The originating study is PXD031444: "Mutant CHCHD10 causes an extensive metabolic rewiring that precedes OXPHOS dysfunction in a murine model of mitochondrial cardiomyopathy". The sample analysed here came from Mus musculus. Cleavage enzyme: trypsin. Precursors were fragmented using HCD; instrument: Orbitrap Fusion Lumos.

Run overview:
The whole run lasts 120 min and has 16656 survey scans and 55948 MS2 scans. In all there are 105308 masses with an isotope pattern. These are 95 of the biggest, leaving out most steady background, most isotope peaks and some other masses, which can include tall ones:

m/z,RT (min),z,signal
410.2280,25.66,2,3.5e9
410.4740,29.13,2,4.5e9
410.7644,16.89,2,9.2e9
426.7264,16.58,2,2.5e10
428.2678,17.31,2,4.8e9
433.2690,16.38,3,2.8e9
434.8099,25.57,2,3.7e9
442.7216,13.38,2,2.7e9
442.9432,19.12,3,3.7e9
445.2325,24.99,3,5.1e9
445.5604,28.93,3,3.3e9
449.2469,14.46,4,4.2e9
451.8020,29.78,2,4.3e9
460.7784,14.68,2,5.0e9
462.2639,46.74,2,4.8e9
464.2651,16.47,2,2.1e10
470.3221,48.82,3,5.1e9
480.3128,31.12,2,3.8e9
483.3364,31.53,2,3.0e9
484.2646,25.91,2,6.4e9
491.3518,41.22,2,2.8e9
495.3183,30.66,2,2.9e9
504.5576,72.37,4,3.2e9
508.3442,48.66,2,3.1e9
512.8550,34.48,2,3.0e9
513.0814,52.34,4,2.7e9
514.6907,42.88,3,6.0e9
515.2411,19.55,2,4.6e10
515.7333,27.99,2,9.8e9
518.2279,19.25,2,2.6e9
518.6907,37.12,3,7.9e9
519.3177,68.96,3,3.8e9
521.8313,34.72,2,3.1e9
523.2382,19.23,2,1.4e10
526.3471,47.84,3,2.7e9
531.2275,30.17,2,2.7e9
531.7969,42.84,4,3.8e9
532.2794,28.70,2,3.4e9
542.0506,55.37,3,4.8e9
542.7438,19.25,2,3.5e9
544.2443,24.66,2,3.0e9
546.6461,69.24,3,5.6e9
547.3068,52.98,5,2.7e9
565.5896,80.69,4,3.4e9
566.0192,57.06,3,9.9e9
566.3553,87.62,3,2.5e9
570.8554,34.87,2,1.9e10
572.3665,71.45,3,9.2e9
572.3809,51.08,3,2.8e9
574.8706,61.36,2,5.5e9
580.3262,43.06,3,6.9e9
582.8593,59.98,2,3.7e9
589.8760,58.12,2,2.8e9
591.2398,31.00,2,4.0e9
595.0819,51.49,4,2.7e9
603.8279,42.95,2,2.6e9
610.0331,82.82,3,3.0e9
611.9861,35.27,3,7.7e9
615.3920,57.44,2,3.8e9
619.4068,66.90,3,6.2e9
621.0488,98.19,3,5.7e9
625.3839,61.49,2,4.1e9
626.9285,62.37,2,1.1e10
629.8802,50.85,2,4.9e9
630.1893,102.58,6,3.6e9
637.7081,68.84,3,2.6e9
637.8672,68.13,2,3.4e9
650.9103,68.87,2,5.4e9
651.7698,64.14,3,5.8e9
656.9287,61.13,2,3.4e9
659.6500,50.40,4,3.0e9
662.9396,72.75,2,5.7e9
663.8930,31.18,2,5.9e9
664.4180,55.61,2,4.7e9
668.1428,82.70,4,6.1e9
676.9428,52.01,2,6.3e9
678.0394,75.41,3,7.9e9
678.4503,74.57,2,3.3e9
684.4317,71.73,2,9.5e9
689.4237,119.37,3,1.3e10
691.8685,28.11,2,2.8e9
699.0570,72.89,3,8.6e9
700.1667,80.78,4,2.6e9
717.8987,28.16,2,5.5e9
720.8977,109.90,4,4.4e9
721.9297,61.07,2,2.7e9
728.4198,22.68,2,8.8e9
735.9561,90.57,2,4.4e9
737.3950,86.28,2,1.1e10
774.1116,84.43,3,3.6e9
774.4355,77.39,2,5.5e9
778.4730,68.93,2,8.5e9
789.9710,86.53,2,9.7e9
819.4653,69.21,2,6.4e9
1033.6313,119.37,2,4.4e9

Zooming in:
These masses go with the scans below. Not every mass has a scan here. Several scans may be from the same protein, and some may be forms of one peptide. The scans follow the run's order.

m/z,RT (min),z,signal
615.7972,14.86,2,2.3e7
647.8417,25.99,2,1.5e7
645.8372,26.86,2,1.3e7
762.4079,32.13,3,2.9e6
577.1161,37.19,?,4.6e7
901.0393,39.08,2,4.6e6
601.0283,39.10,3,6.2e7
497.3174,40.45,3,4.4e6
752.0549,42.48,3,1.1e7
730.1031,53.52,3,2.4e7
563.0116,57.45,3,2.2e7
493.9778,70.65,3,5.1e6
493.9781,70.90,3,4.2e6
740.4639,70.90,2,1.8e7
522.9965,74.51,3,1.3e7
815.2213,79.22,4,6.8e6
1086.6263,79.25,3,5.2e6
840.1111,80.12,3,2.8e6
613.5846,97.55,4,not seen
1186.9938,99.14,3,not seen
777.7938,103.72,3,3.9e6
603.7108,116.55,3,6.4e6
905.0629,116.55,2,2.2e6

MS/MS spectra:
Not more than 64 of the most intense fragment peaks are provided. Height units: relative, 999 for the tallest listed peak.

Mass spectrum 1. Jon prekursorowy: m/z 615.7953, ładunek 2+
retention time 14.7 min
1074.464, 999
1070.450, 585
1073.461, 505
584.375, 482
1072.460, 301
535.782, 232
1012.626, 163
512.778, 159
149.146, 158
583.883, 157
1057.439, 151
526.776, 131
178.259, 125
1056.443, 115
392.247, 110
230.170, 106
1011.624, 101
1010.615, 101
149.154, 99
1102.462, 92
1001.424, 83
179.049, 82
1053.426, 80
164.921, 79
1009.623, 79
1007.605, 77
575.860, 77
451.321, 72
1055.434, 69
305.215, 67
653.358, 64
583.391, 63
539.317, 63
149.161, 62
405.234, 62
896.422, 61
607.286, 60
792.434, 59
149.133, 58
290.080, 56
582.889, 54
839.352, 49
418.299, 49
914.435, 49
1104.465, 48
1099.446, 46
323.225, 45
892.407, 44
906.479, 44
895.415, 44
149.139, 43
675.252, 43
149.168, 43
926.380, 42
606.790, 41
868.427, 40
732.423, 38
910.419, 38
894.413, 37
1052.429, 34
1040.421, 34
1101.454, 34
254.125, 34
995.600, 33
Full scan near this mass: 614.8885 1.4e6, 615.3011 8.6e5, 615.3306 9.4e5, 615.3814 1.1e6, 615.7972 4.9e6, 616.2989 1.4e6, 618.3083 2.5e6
What each peak is:
179.049: y1 +C(cam)
839.352: y6
392.247: b1 +(tmtpro)-S
539.317: b2 +F
653.358: b3 +N
405.234: b4 2+ +R
526.776: b6 2+ +NE
290.080: y2-H2O
675.252: y5-NH3
792.434: b4-NH3
906.479: b5-NH3
606.790: precursor-H2O 2+
607.286: precursor-NH3 2+
305.215: whole tag
Peptide: (tmtpro)-SFNRNEC(cam), probable, 90%
From: Immunoglobulin kappa constant (Igkc, P01837)

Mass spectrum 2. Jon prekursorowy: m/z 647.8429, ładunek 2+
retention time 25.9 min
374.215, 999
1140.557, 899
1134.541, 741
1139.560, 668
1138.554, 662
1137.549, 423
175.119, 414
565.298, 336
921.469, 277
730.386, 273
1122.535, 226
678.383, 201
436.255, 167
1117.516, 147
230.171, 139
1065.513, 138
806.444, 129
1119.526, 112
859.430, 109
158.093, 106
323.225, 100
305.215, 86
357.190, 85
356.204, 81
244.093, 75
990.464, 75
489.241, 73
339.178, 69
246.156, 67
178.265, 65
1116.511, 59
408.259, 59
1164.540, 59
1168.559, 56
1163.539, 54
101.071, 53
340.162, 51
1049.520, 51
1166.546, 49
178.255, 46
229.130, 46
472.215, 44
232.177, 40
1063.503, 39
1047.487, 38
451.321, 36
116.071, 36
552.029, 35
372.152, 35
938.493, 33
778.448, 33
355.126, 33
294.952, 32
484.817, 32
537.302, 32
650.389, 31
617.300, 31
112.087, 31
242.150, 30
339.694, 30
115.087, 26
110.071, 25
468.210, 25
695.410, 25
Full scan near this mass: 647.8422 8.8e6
What each peak is:
175.119: y1 +R
246.156: y2 +A
374.215: y3 +Q
489.241: y4 +D
617.300: y5 +Q
730.386: y6 +L
859.430: y7 +E
436.255: b1 +(tmtpro)-M
565.298: b2 +E
678.383: b3 +L
806.444: b4 +Q
921.469: b5 +D
1049.520: b6 +Q
158.093: y1-NH3
229.130: y2-NH3
356.204: y3-H2O
357.190: y3-NH3
472.215: y4-NH3
408.259: a1
537.302: a2
650.389: a3
778.448: a4
372.152: int. QDQ
101.071: immonium Q
112.087: immonium R-NH3
305.215: whole tag
Peptide: (tmtpro)-MELQDQAR, secure, 99%
From: Acyl-CoA dehydrogenase family member 11 (Acad11, Q80XL6)

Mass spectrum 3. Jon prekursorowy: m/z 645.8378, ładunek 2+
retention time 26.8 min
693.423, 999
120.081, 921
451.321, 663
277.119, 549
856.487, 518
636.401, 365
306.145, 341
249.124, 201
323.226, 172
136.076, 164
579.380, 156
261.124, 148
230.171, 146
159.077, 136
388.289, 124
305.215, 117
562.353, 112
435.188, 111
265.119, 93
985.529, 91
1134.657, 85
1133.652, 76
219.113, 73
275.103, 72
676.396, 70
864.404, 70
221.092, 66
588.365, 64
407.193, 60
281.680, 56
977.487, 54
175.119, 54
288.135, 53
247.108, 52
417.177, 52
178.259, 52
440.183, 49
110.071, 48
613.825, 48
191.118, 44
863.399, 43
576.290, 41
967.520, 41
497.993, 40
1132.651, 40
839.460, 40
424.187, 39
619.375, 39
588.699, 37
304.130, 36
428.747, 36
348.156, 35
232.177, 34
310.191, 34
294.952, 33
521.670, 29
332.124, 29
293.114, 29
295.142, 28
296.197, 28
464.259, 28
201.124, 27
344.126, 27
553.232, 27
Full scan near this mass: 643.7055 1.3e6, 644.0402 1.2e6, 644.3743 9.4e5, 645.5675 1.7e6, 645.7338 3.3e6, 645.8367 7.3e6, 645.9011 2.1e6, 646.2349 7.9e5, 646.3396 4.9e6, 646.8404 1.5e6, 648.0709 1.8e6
What each peak is:
451.321: y1 +K(tmtpro)
579.380: y2 +Q
636.401: y3 +G
693.423: y4 +G
856.487: y5 +Y
428.747: y5 2+
985.529: y6 +E
159.077: b2 +SA
306.145: b3 +F
435.188: b4 +E
562.353: y2-NH3
619.375: y3-NH3
676.396: y4-NH3
839.460: y5-NH3
967.520: y6-H2O
288.135: b3-H2O
417.177: b4-H2O
407.193: a4
191.118: int. AF-CO
219.113: int. AF
221.092: int. YG
249.124: int. FE-CO
265.119: int. EY-CO
275.103: int. EY-H2O
277.119: int. FE
293.114: int. EY
348.156: int. AFE
440.183: int. FEY
120.081: immonium F
136.076: immonium Y
305.215: whole tag
Peptide: SAFEYGGQK(tmtpro), secure, 99%
From: Delta-1-pyrroline-5-carboxylate dehydrogenase, mitochondrial (Aldh4a1, Q8CHT0)

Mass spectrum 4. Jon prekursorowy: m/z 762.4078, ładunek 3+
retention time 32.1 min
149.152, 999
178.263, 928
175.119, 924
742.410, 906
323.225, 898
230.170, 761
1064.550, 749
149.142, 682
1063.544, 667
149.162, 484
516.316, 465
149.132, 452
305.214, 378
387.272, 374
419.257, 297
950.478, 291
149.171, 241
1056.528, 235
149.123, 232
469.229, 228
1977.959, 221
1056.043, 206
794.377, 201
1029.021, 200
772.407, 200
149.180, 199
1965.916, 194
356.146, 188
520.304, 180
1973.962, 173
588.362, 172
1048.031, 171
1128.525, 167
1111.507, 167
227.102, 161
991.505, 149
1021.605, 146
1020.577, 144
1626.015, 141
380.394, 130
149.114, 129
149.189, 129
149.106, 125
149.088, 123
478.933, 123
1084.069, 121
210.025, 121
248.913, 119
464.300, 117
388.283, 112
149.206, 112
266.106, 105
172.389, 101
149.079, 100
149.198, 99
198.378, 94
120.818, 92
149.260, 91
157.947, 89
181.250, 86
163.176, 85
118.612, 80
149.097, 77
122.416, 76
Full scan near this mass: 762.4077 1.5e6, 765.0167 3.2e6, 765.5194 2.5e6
What each peak is:
175.119: y1 +R
387.272: y3 +LV
516.316: y4 +E
742.410: y6 +PE
419.257: b1 +(tmtpro)-N
520.304: b2 +T
794.377: b4 +C(cam)N
1111.507: b7 +STE
772.407: b8 2+ +K(tmtpro)
1056.043: b13 2+
356.146: int. PEE
469.229: int. PEEL
305.214: whole tag
Peptide: (tmtpro)-NTC(cam)NSTEK(tmtpro)PEELVR, secure, 99%
From: CapZ-interacting protein (Rcsd1, Q3UZA1)

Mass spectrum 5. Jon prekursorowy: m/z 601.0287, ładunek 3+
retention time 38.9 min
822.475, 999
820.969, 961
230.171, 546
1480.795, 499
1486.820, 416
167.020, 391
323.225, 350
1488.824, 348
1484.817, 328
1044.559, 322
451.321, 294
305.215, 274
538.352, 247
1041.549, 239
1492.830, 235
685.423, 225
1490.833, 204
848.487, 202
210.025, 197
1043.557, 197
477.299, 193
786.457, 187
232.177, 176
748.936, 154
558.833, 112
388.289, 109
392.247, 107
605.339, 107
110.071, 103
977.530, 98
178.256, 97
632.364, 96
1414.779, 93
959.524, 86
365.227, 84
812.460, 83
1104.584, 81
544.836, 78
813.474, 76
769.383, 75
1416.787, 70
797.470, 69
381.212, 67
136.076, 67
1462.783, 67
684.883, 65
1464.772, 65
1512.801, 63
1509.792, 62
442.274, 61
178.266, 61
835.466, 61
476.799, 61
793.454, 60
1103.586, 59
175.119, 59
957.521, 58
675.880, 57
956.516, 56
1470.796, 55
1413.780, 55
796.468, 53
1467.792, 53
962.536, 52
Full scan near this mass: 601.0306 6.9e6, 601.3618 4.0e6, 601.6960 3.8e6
What each peak is:
451.321: y1 +K(tmtpro)
538.352: y2 +S
685.423: y3 +F
848.487: y4 +Y
977.530: y5 +E
392.247: b1 +(tmtpro)-S
477.299: b3 2+ +K(tmtpro)E
558.833: b4 2+ +Y
632.364: b5 2+ +F
675.880: b6 2+ +S
959.524: y5-H2O
136.076: immonium Y
305.215: whole tag
Peptide: (tmtpro)-SK(tmtpro)EYFSK(tmtpro), secure, 99%
From: Peroxiredoxin-1 (Prdx1, P35700) (or a close relative)

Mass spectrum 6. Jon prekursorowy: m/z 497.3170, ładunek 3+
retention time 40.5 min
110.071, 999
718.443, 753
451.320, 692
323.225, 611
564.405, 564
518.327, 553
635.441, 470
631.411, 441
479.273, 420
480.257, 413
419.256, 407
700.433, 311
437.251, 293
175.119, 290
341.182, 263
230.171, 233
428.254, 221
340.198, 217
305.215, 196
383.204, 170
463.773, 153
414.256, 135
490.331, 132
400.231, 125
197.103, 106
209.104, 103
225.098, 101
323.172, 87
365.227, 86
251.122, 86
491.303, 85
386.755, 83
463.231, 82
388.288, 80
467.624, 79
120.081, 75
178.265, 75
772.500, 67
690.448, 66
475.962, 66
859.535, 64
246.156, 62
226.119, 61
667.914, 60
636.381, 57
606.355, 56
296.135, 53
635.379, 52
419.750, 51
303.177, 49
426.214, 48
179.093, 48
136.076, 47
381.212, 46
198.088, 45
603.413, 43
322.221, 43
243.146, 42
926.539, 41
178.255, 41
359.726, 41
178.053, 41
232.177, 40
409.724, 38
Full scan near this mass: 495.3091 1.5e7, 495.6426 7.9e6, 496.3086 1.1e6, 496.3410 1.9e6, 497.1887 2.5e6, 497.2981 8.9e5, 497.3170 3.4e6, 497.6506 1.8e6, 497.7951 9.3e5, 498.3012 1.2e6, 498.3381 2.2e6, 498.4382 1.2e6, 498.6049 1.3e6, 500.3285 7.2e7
What each peak is:
451.320: y1 +K(tmtpro)
564.405: y2 +I
635.441: y3 +A
772.500: y4 +H
386.755: y4 2+
859.535: y5 +S
419.256: b1 +(tmtpro)-N
518.327: b2 +V
631.411: b3 +L
718.443: b4 +S
428.254: b5 2+ +H
926.539: b6 +A
463.773: b6 2+
700.433: b4-H2O
490.331: a2
603.413: a3
690.448: a4
197.103: int. SH-CO
209.104: int. HA
225.098: int. SH
296.135: int. SHA
437.251: int. VLSH
110.071: immonium H
305.215: whole tag
Peptide: (tmtpro)-NVLSHAIK(tmtpro), secure, 99%
From: DnaJ homolog subfamily C member 28 (Dnajc28, Q8VCE1)

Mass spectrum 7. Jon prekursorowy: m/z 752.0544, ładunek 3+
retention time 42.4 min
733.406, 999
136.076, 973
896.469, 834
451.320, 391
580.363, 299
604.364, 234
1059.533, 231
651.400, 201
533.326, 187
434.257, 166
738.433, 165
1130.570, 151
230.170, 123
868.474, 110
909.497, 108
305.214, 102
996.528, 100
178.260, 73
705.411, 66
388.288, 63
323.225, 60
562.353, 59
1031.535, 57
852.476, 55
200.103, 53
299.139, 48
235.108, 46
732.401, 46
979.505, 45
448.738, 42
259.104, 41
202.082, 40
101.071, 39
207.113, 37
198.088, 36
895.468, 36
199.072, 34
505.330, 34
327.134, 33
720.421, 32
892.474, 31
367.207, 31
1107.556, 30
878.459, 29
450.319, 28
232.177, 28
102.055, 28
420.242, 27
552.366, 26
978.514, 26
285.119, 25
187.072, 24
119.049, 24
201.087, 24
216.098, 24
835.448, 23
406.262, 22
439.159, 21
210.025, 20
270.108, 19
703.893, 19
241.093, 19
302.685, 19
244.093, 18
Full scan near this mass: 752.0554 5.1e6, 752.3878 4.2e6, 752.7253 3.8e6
What each peak is:
451.320: y1 +K(tmtpro)
580.363: y2 +E
651.400: y3 +A
738.433: y4 +S
852.476: y5 +N
909.497: y6 +G
996.528: y7 +S
434.257: b1 +(tmtpro)-E
533.326: b2 +V
604.364: b3 +A
733.406: b4 +E
896.469: b5 +Y
1059.533: b6 +Y
1130.570: b7 +A
562.353: y2-H2O
720.421: y4-H2O
835.448: y5-NH3
892.474: y6-NH3
978.514: y7-H2O
979.505: y7-NH3
1107.556: y8-NH3
878.459: b5-H2O
406.262: a1
505.330: a2
705.411: a4
868.474: a5
1031.535: a6
198.088: int. QS-H2O
200.103: int. AQ
201.087: int. AE
202.082: int. NS
207.113: int. YA-CO
216.098: int. QS
235.108: int. YA
241.093: int. SGN-H2O
259.104: int. SGN
299.139: int. YY-CO
327.134: int. YY
101.071: immonium Q
102.055: immonium E
136.076: immonium Y
305.214: whole tag
Peptide: (tmtpro)-EVAEYYAQSGNSAEK(tmtpro), secure, 99%
From: Acyl-CoA dehydrogenase family member 11 (Acad11, Q80XL6)

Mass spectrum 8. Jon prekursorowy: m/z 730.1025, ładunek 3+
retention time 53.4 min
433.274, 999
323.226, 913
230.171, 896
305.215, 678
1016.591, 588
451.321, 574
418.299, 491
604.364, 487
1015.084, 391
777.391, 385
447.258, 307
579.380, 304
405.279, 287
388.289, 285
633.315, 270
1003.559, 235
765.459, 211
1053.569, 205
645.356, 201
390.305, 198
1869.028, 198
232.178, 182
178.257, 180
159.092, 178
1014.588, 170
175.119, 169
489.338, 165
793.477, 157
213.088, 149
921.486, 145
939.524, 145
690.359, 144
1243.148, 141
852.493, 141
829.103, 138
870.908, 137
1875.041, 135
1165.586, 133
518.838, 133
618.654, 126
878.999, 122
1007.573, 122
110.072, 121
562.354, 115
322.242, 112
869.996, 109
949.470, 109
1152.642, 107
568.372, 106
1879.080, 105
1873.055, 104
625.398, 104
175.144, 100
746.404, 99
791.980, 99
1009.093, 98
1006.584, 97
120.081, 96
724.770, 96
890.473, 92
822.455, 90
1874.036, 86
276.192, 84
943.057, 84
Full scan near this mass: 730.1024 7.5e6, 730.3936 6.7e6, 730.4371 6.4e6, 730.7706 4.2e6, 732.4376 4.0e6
What each peak is:
451.321: y1 +K(tmtpro)
579.380: y2 +Q
765.459: y3 +W
852.493: y4 +S
939.524: y5 +S
1053.569: y6 +N
1152.642: y7 +V
418.299: b1 +(tmtpro)-L
489.338: b2 +A
604.364: b3 +D
518.838: b4 2+ +K(tmtpro)
568.372: b5 2+ +V
625.398: b6 2+ +N
562.354: y2-NH3
390.305: a1
159.092: immonium W
305.215: whole tag
Peptide: (tmtpro)-LADK(tmtpro)VNSSWQK(tmtpro), secure, 99%
From: Pyridoxal phosphate homeostasis protein (Plpbp, Q9Z2Y8)

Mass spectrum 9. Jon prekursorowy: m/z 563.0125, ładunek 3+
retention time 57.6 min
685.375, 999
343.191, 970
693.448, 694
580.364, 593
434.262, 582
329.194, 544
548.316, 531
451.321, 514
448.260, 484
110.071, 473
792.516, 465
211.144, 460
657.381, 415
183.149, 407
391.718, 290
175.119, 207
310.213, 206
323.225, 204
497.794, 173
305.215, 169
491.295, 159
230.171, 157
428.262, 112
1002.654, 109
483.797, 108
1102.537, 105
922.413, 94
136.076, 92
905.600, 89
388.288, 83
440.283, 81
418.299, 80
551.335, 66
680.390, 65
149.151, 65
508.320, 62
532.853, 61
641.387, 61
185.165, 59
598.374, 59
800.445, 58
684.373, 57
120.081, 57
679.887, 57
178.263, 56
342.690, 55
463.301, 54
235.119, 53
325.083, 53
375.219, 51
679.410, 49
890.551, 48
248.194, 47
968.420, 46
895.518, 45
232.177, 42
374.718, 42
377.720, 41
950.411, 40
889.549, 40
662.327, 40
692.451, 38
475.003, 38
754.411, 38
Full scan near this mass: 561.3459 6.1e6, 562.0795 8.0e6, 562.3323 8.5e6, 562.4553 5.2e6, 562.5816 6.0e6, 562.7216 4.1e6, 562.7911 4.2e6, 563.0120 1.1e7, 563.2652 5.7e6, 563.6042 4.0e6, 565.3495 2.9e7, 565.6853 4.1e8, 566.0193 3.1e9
What each peak is:
451.321: y1 +K(tmtpro)
580.364: y2 +E
693.448: y3 +I
792.516: y4 +V
905.600: y5 +L
1002.654: y6 +P
491.295: b1 +(tmtpro)-W
548.316: b2 +G
685.375: b3 +H
343.191: b3 2+
391.718: b4 2+ +P
895.518: b5 +L
448.260: b5 2+
497.794: b6 2+ +V
463.301: a1
657.381: a3
183.149: int. PL-CO
211.144: int. PL
235.119: int. HP
310.213: int. PLV
110.071: immonium H
305.215: whole tag
Peptide: (tmtpro)-WGHPLVIEK(tmtpro), secure, 99%
From: Acyl-CoA dehydrogenase family member 11 (Acad11, Q80XL6)

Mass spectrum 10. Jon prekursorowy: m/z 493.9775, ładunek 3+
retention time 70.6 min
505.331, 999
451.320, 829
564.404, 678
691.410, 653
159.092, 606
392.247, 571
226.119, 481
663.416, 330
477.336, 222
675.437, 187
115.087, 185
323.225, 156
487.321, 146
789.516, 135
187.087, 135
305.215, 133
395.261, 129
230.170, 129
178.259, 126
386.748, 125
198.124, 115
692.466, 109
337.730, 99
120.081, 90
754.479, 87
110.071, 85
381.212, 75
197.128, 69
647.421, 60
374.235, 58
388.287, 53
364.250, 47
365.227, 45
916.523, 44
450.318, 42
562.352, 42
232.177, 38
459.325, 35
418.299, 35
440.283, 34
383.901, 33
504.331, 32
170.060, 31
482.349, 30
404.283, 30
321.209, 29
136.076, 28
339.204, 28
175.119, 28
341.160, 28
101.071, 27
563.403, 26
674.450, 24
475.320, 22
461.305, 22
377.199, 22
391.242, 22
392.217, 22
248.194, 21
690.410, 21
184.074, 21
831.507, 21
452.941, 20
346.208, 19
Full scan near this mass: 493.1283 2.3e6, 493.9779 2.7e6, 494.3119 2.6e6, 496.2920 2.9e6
What each peak is:
451.320: y1 +K(tmtpro)
564.404: y2 +I
692.466: y3 +Q
789.516: y4 +P
395.261: y4 2+
392.247: b1 +(tmtpro)-S
505.331: b2 +L
691.410: b3 +W
916.523: b5 +PQ
674.450: y3-H2O
675.437: y3-NH3
386.748: y4-NH3 2+
487.321: b2-H2O
364.250: a1
477.336: a2
663.416: a3
198.124: int. PQ-CO
226.119: int. PQ
339.204: int. PQI
101.071: immonium Q
159.092: immonium W
305.215: whole tag
Peptide: (tmtpro)-SLWPQIK(tmtpro), secure, 99%
From: Delta-1-pyrroline-5-carboxylate dehydrogenase, mitochondrial (Aldh4a1, Q8CHT0)

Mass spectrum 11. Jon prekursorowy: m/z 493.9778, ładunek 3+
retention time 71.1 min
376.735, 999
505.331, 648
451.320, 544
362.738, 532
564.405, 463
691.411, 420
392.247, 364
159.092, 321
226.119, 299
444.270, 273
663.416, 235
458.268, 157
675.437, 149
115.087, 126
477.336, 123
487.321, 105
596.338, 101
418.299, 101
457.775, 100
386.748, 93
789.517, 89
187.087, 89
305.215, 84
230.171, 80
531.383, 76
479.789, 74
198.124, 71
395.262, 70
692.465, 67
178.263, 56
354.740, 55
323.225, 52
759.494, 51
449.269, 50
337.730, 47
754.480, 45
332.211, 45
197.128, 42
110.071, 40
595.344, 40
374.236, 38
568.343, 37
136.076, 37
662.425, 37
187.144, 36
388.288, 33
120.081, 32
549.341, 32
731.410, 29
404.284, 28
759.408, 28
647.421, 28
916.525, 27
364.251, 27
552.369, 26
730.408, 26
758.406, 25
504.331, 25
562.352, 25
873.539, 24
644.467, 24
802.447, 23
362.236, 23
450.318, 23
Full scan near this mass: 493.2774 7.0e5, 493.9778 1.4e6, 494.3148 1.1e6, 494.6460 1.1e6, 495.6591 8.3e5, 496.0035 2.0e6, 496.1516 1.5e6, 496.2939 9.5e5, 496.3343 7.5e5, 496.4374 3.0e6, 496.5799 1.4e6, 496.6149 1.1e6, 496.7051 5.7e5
The same precursor as scan 10. Recurring here: scan 10's b2, b3, b5, y1, y2, y3, y4 and y4 2+.
What each peak is:
451.320: y1 +K(tmtpro)
564.405: y2 +I
692.465: y3 +Q
789.517: y4 +P
395.262: y4 2+
392.247: b1 +(tmtpro)-S
505.331: b2 +L
691.411: b3 +W
916.525: b5 +PQ
675.437: y3-NH3
386.748: y4-NH3 2+
479.789: y5-NH3 2+
487.321: b2-H2O
364.251: a1
477.336: a2
663.416: a3
198.124: int. PQ-CO
226.119: int. PQ
159.092: immonium W
305.215: whole tag
Peptide: (tmtpro)-SLWPQIK(tmtpro), secure, 99%
From: Delta-1-pyrroline-5-carboxylate dehydrogenase, mitochondrial (Aldh4a1, Q8CHT0)

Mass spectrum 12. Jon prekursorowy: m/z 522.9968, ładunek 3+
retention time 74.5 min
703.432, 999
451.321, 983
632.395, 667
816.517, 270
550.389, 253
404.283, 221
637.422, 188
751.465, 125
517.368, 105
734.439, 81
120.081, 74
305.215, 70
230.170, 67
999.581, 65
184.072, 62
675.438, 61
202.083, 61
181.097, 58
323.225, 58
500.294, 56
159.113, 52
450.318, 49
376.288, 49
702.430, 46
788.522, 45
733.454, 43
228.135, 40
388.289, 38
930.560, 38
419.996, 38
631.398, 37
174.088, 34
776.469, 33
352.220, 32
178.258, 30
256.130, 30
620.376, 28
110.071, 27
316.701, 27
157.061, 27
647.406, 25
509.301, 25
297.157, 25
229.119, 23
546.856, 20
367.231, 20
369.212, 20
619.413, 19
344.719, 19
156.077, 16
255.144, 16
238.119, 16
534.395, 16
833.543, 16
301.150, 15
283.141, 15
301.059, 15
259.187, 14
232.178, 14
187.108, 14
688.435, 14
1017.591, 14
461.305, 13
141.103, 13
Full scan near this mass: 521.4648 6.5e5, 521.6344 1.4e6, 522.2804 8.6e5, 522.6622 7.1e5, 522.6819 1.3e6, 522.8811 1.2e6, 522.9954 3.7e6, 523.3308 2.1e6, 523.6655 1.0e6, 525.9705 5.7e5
What each peak is:
451.321: y1 +K(tmtpro)
550.389: y2 +V
637.422: y3 +S
751.465: y4 +N
404.283: b1 +(tmtpro)-V
517.368: b2 +L
632.395: b3 +D
703.432: b4 +A
816.517: b5 +L
930.560: b6 +N
1017.591: b7 +S
619.413: y3-H2O
733.454: y4-H2O
734.439: y4-NH3
367.231: y4-H2O 2+
999.581: b7-H2O
376.288: a1
675.438: a4
788.522: a5
159.113: int. SV-CO
174.088: int. NS-CO
184.072: int. NS-H2O
187.108: int. SV
202.083: int. NS
228.135: int. LN
229.119: int. LD
283.141: int. NSV-H2O
301.150: int. NSV
305.215: whole tag
Peptide: (tmtpro)-VLDALNSVK(tmtpro), secure, 99%
From: Carbonic anhydrase 1 (Ca1, P13634)

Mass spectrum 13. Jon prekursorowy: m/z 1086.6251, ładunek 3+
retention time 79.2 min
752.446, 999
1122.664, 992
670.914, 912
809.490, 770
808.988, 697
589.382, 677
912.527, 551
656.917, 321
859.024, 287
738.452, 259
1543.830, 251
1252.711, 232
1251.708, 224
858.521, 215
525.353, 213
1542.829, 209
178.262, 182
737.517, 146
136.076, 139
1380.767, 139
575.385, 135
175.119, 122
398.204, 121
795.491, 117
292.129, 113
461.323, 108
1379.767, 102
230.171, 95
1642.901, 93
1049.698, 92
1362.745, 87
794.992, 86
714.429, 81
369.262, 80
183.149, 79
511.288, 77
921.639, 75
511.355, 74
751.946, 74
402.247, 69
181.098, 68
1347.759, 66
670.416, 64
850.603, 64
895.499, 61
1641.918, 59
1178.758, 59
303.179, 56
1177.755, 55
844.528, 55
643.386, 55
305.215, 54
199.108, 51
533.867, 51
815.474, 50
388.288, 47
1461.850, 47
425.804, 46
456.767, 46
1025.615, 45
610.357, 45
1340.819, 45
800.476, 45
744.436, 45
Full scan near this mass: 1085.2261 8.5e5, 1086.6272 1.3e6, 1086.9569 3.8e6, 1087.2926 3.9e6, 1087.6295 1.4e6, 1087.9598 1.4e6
What each peak is:
175.119: y1 +R
303.179: y2 +Q
402.247: y3 +V
643.386: y5 +QL
714.429: y6 +A
815.474: y7 +T
912.527: y8 +P
456.767: y8 2+
1025.615: y9 +I
1122.664: y10 +P
1251.708: y11 +E
1379.767: y12 +Q
1542.829: y13 +Y
737.517: b1 +(tmtpro)-K(tmtpro)
369.262: b1 2+
850.603: b2 +L
425.804: b2 2+
921.639: b3 +A
461.323: b3 2+
1049.698: b4 +Q
525.353: b4 2+
1177.755: b5 +Q
589.382: b5 2+
1340.819: b6 +Y
670.914: b6 2+
752.446: b7 2+ +Y
808.988: b8 2+ +L
858.521: b9 2+ +V
895.499: y8-NH3
1362.745: y12-NH3
800.476: b8-NH3 2+
181.098: int. PT-H2O
199.108: int. PT
292.129: int. QY
398.204: int. PTAQ
511.288: int. PTAQL
610.357: int. PTAQLV
136.076: immonium Y
305.215: whole tag
809.490: b8 2+ isotope
859.024: b9 2+ isotope
1178.758: b5 isotope
1252.711: y11 isotope
1380.767: y12 isotope
1543.830: y13 isotope
Peptide: (tmtpro)-K(tmtpro)LAQQYYLVYQEPIPTAQLVQR, secure, 99%
From: Proteasome subunit alpha type-2 (Psma2, P49722)

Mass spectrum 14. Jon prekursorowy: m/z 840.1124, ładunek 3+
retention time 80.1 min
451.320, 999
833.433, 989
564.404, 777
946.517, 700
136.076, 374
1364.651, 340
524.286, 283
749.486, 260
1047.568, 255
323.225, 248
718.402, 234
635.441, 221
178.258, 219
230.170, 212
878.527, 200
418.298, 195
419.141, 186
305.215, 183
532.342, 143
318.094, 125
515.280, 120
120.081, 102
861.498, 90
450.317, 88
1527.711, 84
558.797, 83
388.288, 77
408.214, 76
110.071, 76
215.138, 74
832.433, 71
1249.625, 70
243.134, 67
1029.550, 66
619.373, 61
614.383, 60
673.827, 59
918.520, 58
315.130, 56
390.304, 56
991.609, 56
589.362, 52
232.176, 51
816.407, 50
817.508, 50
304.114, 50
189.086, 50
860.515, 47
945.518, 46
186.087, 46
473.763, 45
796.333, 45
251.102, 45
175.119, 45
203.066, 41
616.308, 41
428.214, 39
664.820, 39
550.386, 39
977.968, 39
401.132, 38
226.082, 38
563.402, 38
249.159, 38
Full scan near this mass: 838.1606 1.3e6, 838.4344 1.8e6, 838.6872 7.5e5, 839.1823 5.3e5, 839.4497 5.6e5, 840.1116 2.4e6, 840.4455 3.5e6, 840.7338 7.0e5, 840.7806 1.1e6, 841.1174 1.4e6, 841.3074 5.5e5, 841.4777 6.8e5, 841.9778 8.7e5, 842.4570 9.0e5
What each peak is:
451.320: y1 +K(tmtpro)
564.404: y2 +L
635.441: y3 +A
749.486: y4 +N
878.527: y5 +E
991.609: y6 +L
418.298: b1 +(tmtpro)-L
532.342: b2 +N
589.362: b3 +G
718.402: b4 +E
833.433: b5 +D
946.517: b6 +I
1047.568: b7 +T
1249.625: b9 +SD
1364.651: b10 +D
1527.711: b11 +Y
860.515: y5-H2O
861.498: y5-NH3
816.407: b5-NH3
1029.550: b7-H2O
390.304: a1
918.520: a6
186.087: int. NA
189.086: int. TS
203.066: int. SD
215.138: int. IT
243.134: int. LE
304.114: int. TSD
315.130: int. ENA
318.094: int. SDD
419.141: int. TSDD
428.214: int. LENA
136.076: immonium Y
305.215: whole tag
Peptide: (tmtpro)-LNGEDITSDDYLENALK(tmtpro), secure, 99%
From: Guanylate-binding protein 6 (Gbp6, A0A0G2JDV3)

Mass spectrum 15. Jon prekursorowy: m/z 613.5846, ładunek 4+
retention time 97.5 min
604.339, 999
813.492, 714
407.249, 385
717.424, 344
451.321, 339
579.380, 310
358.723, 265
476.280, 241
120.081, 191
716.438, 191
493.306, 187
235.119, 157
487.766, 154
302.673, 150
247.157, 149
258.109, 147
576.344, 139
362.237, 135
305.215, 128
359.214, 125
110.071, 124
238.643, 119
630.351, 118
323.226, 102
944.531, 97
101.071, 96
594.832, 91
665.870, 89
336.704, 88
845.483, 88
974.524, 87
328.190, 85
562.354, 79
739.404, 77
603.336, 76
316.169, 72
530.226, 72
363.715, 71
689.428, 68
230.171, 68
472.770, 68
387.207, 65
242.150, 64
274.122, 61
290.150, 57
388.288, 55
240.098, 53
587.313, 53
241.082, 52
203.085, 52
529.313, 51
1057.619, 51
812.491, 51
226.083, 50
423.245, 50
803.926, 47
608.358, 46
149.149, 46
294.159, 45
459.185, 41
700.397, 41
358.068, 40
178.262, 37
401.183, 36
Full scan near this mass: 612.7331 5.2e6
What each peak is:
451.321: y1 +K(tmtpro)
579.380: y2 +Q
716.438: y3 +H
358.723: y3 2+
813.492: y4 +P
407.249: y4 2+
944.531: y5 +M
472.770: y5 2+
1057.619: y6 +L
529.313: y6 2+
594.832: y7 2+ +M
630.351: y8 2+ +A
665.870: y9 2+ +A
739.404: y10 2+ +F
803.926: y11 2+ +E
362.237: b1 +(tmtpro)-G
476.280: b2 +N
604.339: b3 +Q
717.424: b4 +L
845.483: b5 +Q
974.524: b6 +E
562.354: y2-NH3
587.313: b3-NH3
700.397: b4-NH3
576.344: a3
689.428: a4
203.085: int. AM
235.119: int. PH
240.098: int. QE-H2O
242.150: int. QL
258.109: int. QE
274.122: int. AAM
290.150: int. FAA
316.169: int. AML
387.207: int. AAML
101.071: immonium Q
110.071: immonium H
120.081: immonium F
305.215: whole tag
Peptide: (tmtpro)-GNQLQEFAAMLMPHQK(tmtpro), secure, 99%
From: COP9 signalosome complex subunit 4 (Cops4, O88544)

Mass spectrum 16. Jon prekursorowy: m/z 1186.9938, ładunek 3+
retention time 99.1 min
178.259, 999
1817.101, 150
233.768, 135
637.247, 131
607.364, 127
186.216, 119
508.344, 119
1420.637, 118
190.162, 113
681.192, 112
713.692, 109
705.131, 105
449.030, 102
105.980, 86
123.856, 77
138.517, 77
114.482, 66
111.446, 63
What each peak is: none
Peptide: unidentified

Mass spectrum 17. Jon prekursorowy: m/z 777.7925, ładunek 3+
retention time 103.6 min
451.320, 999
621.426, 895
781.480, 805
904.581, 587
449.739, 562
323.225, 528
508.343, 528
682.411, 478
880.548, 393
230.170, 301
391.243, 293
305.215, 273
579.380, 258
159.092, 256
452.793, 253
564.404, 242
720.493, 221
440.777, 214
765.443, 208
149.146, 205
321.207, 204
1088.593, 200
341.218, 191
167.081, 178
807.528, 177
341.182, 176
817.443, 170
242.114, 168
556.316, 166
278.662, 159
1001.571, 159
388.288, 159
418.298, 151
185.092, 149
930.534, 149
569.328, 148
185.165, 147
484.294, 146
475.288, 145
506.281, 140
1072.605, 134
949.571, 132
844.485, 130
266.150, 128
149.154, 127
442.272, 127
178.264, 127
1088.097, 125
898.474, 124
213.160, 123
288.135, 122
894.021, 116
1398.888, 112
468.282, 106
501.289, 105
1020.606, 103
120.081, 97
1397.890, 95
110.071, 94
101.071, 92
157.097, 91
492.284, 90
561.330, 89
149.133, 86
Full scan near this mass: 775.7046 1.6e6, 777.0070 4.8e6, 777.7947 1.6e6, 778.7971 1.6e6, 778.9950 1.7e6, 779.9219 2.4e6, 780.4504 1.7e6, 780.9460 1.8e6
What each peak is:
451.320: y1 +K(tmtpro)
564.404: y2 +I
621.426: y3 +G
720.493: y4 +V
807.528: y5 +S
904.581: y6 +P
452.793: y6 2+
213.160: b2 +LV
341.218: b3 +Q
817.443: b7
930.534: b8 +L
1001.571: b9 +A
1072.605: b10 +A
185.165: a2
341.182: int. PSVG
101.071: immonium Q
305.215: whole tag
Peptide: LVQIEYALAAVAGGAPSVGIK(tmtpro), secure, 99%
From: Proteasome subunit alpha type-2 (Psma2, P49722)

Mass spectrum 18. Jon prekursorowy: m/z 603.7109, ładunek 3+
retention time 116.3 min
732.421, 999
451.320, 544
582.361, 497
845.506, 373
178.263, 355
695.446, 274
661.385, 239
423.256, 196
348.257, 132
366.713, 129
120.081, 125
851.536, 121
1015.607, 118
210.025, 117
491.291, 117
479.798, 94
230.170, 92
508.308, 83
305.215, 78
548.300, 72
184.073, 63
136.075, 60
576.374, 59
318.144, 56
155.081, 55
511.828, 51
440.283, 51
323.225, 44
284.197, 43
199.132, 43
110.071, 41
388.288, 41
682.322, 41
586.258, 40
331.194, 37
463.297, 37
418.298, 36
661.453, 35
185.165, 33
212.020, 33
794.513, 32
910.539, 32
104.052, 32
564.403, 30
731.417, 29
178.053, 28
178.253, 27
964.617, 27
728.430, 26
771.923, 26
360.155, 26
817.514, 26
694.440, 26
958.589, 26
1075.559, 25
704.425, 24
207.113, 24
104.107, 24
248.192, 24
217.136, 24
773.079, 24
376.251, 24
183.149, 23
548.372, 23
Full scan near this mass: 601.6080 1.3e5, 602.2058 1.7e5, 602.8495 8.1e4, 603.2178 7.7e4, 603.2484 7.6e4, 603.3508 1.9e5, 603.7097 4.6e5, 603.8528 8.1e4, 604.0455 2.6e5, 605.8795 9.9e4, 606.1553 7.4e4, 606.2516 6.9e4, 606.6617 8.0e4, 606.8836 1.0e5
What each peak is:
451.320: y1 +K(tmtpro)
582.361: y2 +M
695.446: y3 +L
794.513: y4 +V
851.536: y5 +G
964.617: y6 +L
376.251: b1 +(tmtpro)-A
548.300: b3 +DG
661.385: b4 +L
732.421: b5 +A
845.506: b6 +I
958.589: b7 +L
1015.607: b8 +G
348.257: a1
704.425: a5
817.514: a6
284.197: int. ILG
104.052: immonium M
305.215: whole tag
Peptide: (tmtpro)-ADGLAILGVLMK(tmtpro), secure, 99%
From: Carbonic anhydrase 1 (Ca1, P13634)

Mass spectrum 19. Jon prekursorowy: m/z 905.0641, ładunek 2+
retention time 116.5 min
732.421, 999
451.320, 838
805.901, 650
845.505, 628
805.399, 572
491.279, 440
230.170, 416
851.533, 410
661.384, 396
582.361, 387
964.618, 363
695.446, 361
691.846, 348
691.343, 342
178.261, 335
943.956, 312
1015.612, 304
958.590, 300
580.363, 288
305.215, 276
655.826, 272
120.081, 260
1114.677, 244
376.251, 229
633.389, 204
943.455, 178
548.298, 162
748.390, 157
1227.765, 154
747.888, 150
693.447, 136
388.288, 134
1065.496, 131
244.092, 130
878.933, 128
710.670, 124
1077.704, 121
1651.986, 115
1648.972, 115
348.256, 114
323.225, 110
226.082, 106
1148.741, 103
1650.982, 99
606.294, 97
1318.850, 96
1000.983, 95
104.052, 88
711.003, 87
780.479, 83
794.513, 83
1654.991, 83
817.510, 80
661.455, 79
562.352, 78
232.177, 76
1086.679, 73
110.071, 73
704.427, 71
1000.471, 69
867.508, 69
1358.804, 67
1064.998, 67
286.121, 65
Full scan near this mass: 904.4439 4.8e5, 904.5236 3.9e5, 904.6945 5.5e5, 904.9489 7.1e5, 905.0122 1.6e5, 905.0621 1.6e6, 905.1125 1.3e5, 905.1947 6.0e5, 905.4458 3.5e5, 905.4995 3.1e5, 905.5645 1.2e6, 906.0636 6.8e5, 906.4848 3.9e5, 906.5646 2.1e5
Same neutral mass as scan 18, at another charge and at about the same time. The peaks in common include that scan's b7, b8, y1, y2, y3, y4, y5 and y6.
What each peak is:
451.320: y1 +K(tmtpro)
582.361: y2 +M
695.446: y3 +L
794.513: y4 +V
851.533: y5 +G
964.618: y6 +L
1077.704: y7 +I
1148.741: y8 +A
1318.850: y10 +GL
376.251: b1 +(tmtpro)-A
491.279: b2 +D
548.298: b3 +G
661.384: b4 +L
732.421: b5 +A
845.505: b6 +I
958.590: b7 +L
1015.612: b8 +G
1114.677: b9 +V
1227.765: b10 +L
1358.804: b11 +M
348.256: a1
633.389: a4
704.427: a5
817.510: a6
1086.679: a9
104.052: immonium M
305.215: whole tag
Peptide: (tmtpro)-ADGLAILGVLMK(tmtpro), secure, 99%
From: Carbonic anhydrase 1 (Ca1, P13634)

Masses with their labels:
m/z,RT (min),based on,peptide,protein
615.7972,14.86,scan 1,(tmtpro)-SFNRNEC(cam),Igkc
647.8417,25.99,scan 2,(tmtpro)-MELQDQAR,Acad11
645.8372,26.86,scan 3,SAFEYGGQK(tmtpro),Aldh4a1
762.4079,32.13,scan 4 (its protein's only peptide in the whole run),(tmtpro)-NTC(cam)NSTEK(tmtpro)PEELVR,Rcsd1 (rests on one peptide)
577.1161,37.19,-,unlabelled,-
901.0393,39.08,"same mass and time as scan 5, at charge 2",(tmtpro)-SK(tmtpro)EYFSK(tmtpro),Prdx1 (or a close relative)
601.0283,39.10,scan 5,(tmtpro)-SK(tmtpro)EYFSK(tmtpro),Prdx1 (or a close relative)
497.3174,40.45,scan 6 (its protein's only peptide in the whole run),(tmtpro)-NVLSHAIK(tmtpro),Dnajc28 (rests on one peptide)
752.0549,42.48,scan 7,(tmtpro)-EVAEYYAQSGNSAEK(tmtpro),Acad11
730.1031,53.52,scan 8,(tmtpro)-LADK(tmtpro)VNSSWQK(tmtpro),Plpbp
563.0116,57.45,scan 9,(tmtpro)-WGHPLVIEK(tmtpro),Acad11
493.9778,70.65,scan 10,(tmtpro)-SLWPQIK(tmtpro),Aldh4a1
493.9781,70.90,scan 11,(tmtpro)-SLWPQIK(tmtpro),Aldh4a1
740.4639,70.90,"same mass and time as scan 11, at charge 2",(tmtpro)-SLWPQIK(tmtpro),Aldh4a1
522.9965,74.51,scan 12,(tmtpro)-VLDALNSVK(tmtpro),Ca1
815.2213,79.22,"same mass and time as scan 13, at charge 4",(tmtpro)-K(tmtpro)LAQQYYLVYQEPIPTAQLVQR,Psma2
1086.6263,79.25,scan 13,(tmtpro)-K(tmtpro)LAQQYYLVYQEPIPTAQLVQR,Psma2
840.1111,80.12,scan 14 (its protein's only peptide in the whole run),(tmtpro)-LNGEDITSDDYLENALK(tmtpro),Gbp6 (rests on one peptide)
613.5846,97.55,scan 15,(tmtpro)-GNQLQEFAAMLMPHQK(tmtpro),Cops4
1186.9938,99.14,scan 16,unlabelled,-
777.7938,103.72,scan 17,LVQIEYALAAVAGGAPSVGIK(tmtpro),Psma2
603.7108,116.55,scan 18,(tmtpro)-ADGLAILGVLMK(tmtpro),Ca1
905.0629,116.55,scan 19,(tmtpro)-ADGLAILGVLMK(tmtpro),Ca1

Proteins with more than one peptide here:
- Scans 2, 7 and 9: 3 peptides of Acyl-CoA dehydrogenase family member 11 (Acad11, Q80XL6). These scans cover residues 399-422 and 766-773 of its 779 residues.
- Scans 3, 10 and 11: 2 peptides of Delta-1-pyrroline-5-carboxylate dehydrogenase, mitochondrial (Aldh4a1, Q8CHT0). These scans cover residues 338-346 and 358-364 of its 562 residues.
- Scans 12, 18 and 19: 2 peptides of Carbonic anhydrase 1 (Ca1, P13634). These scans cover residues 139-150 and 161-169 of its 261 residues.
- Scans 13 and 17: 2 peptides of Proteasome subunit alpha type-2 (Psma2, P49722). These scans cover residues 19-39 and 92-113 of its 234 residues.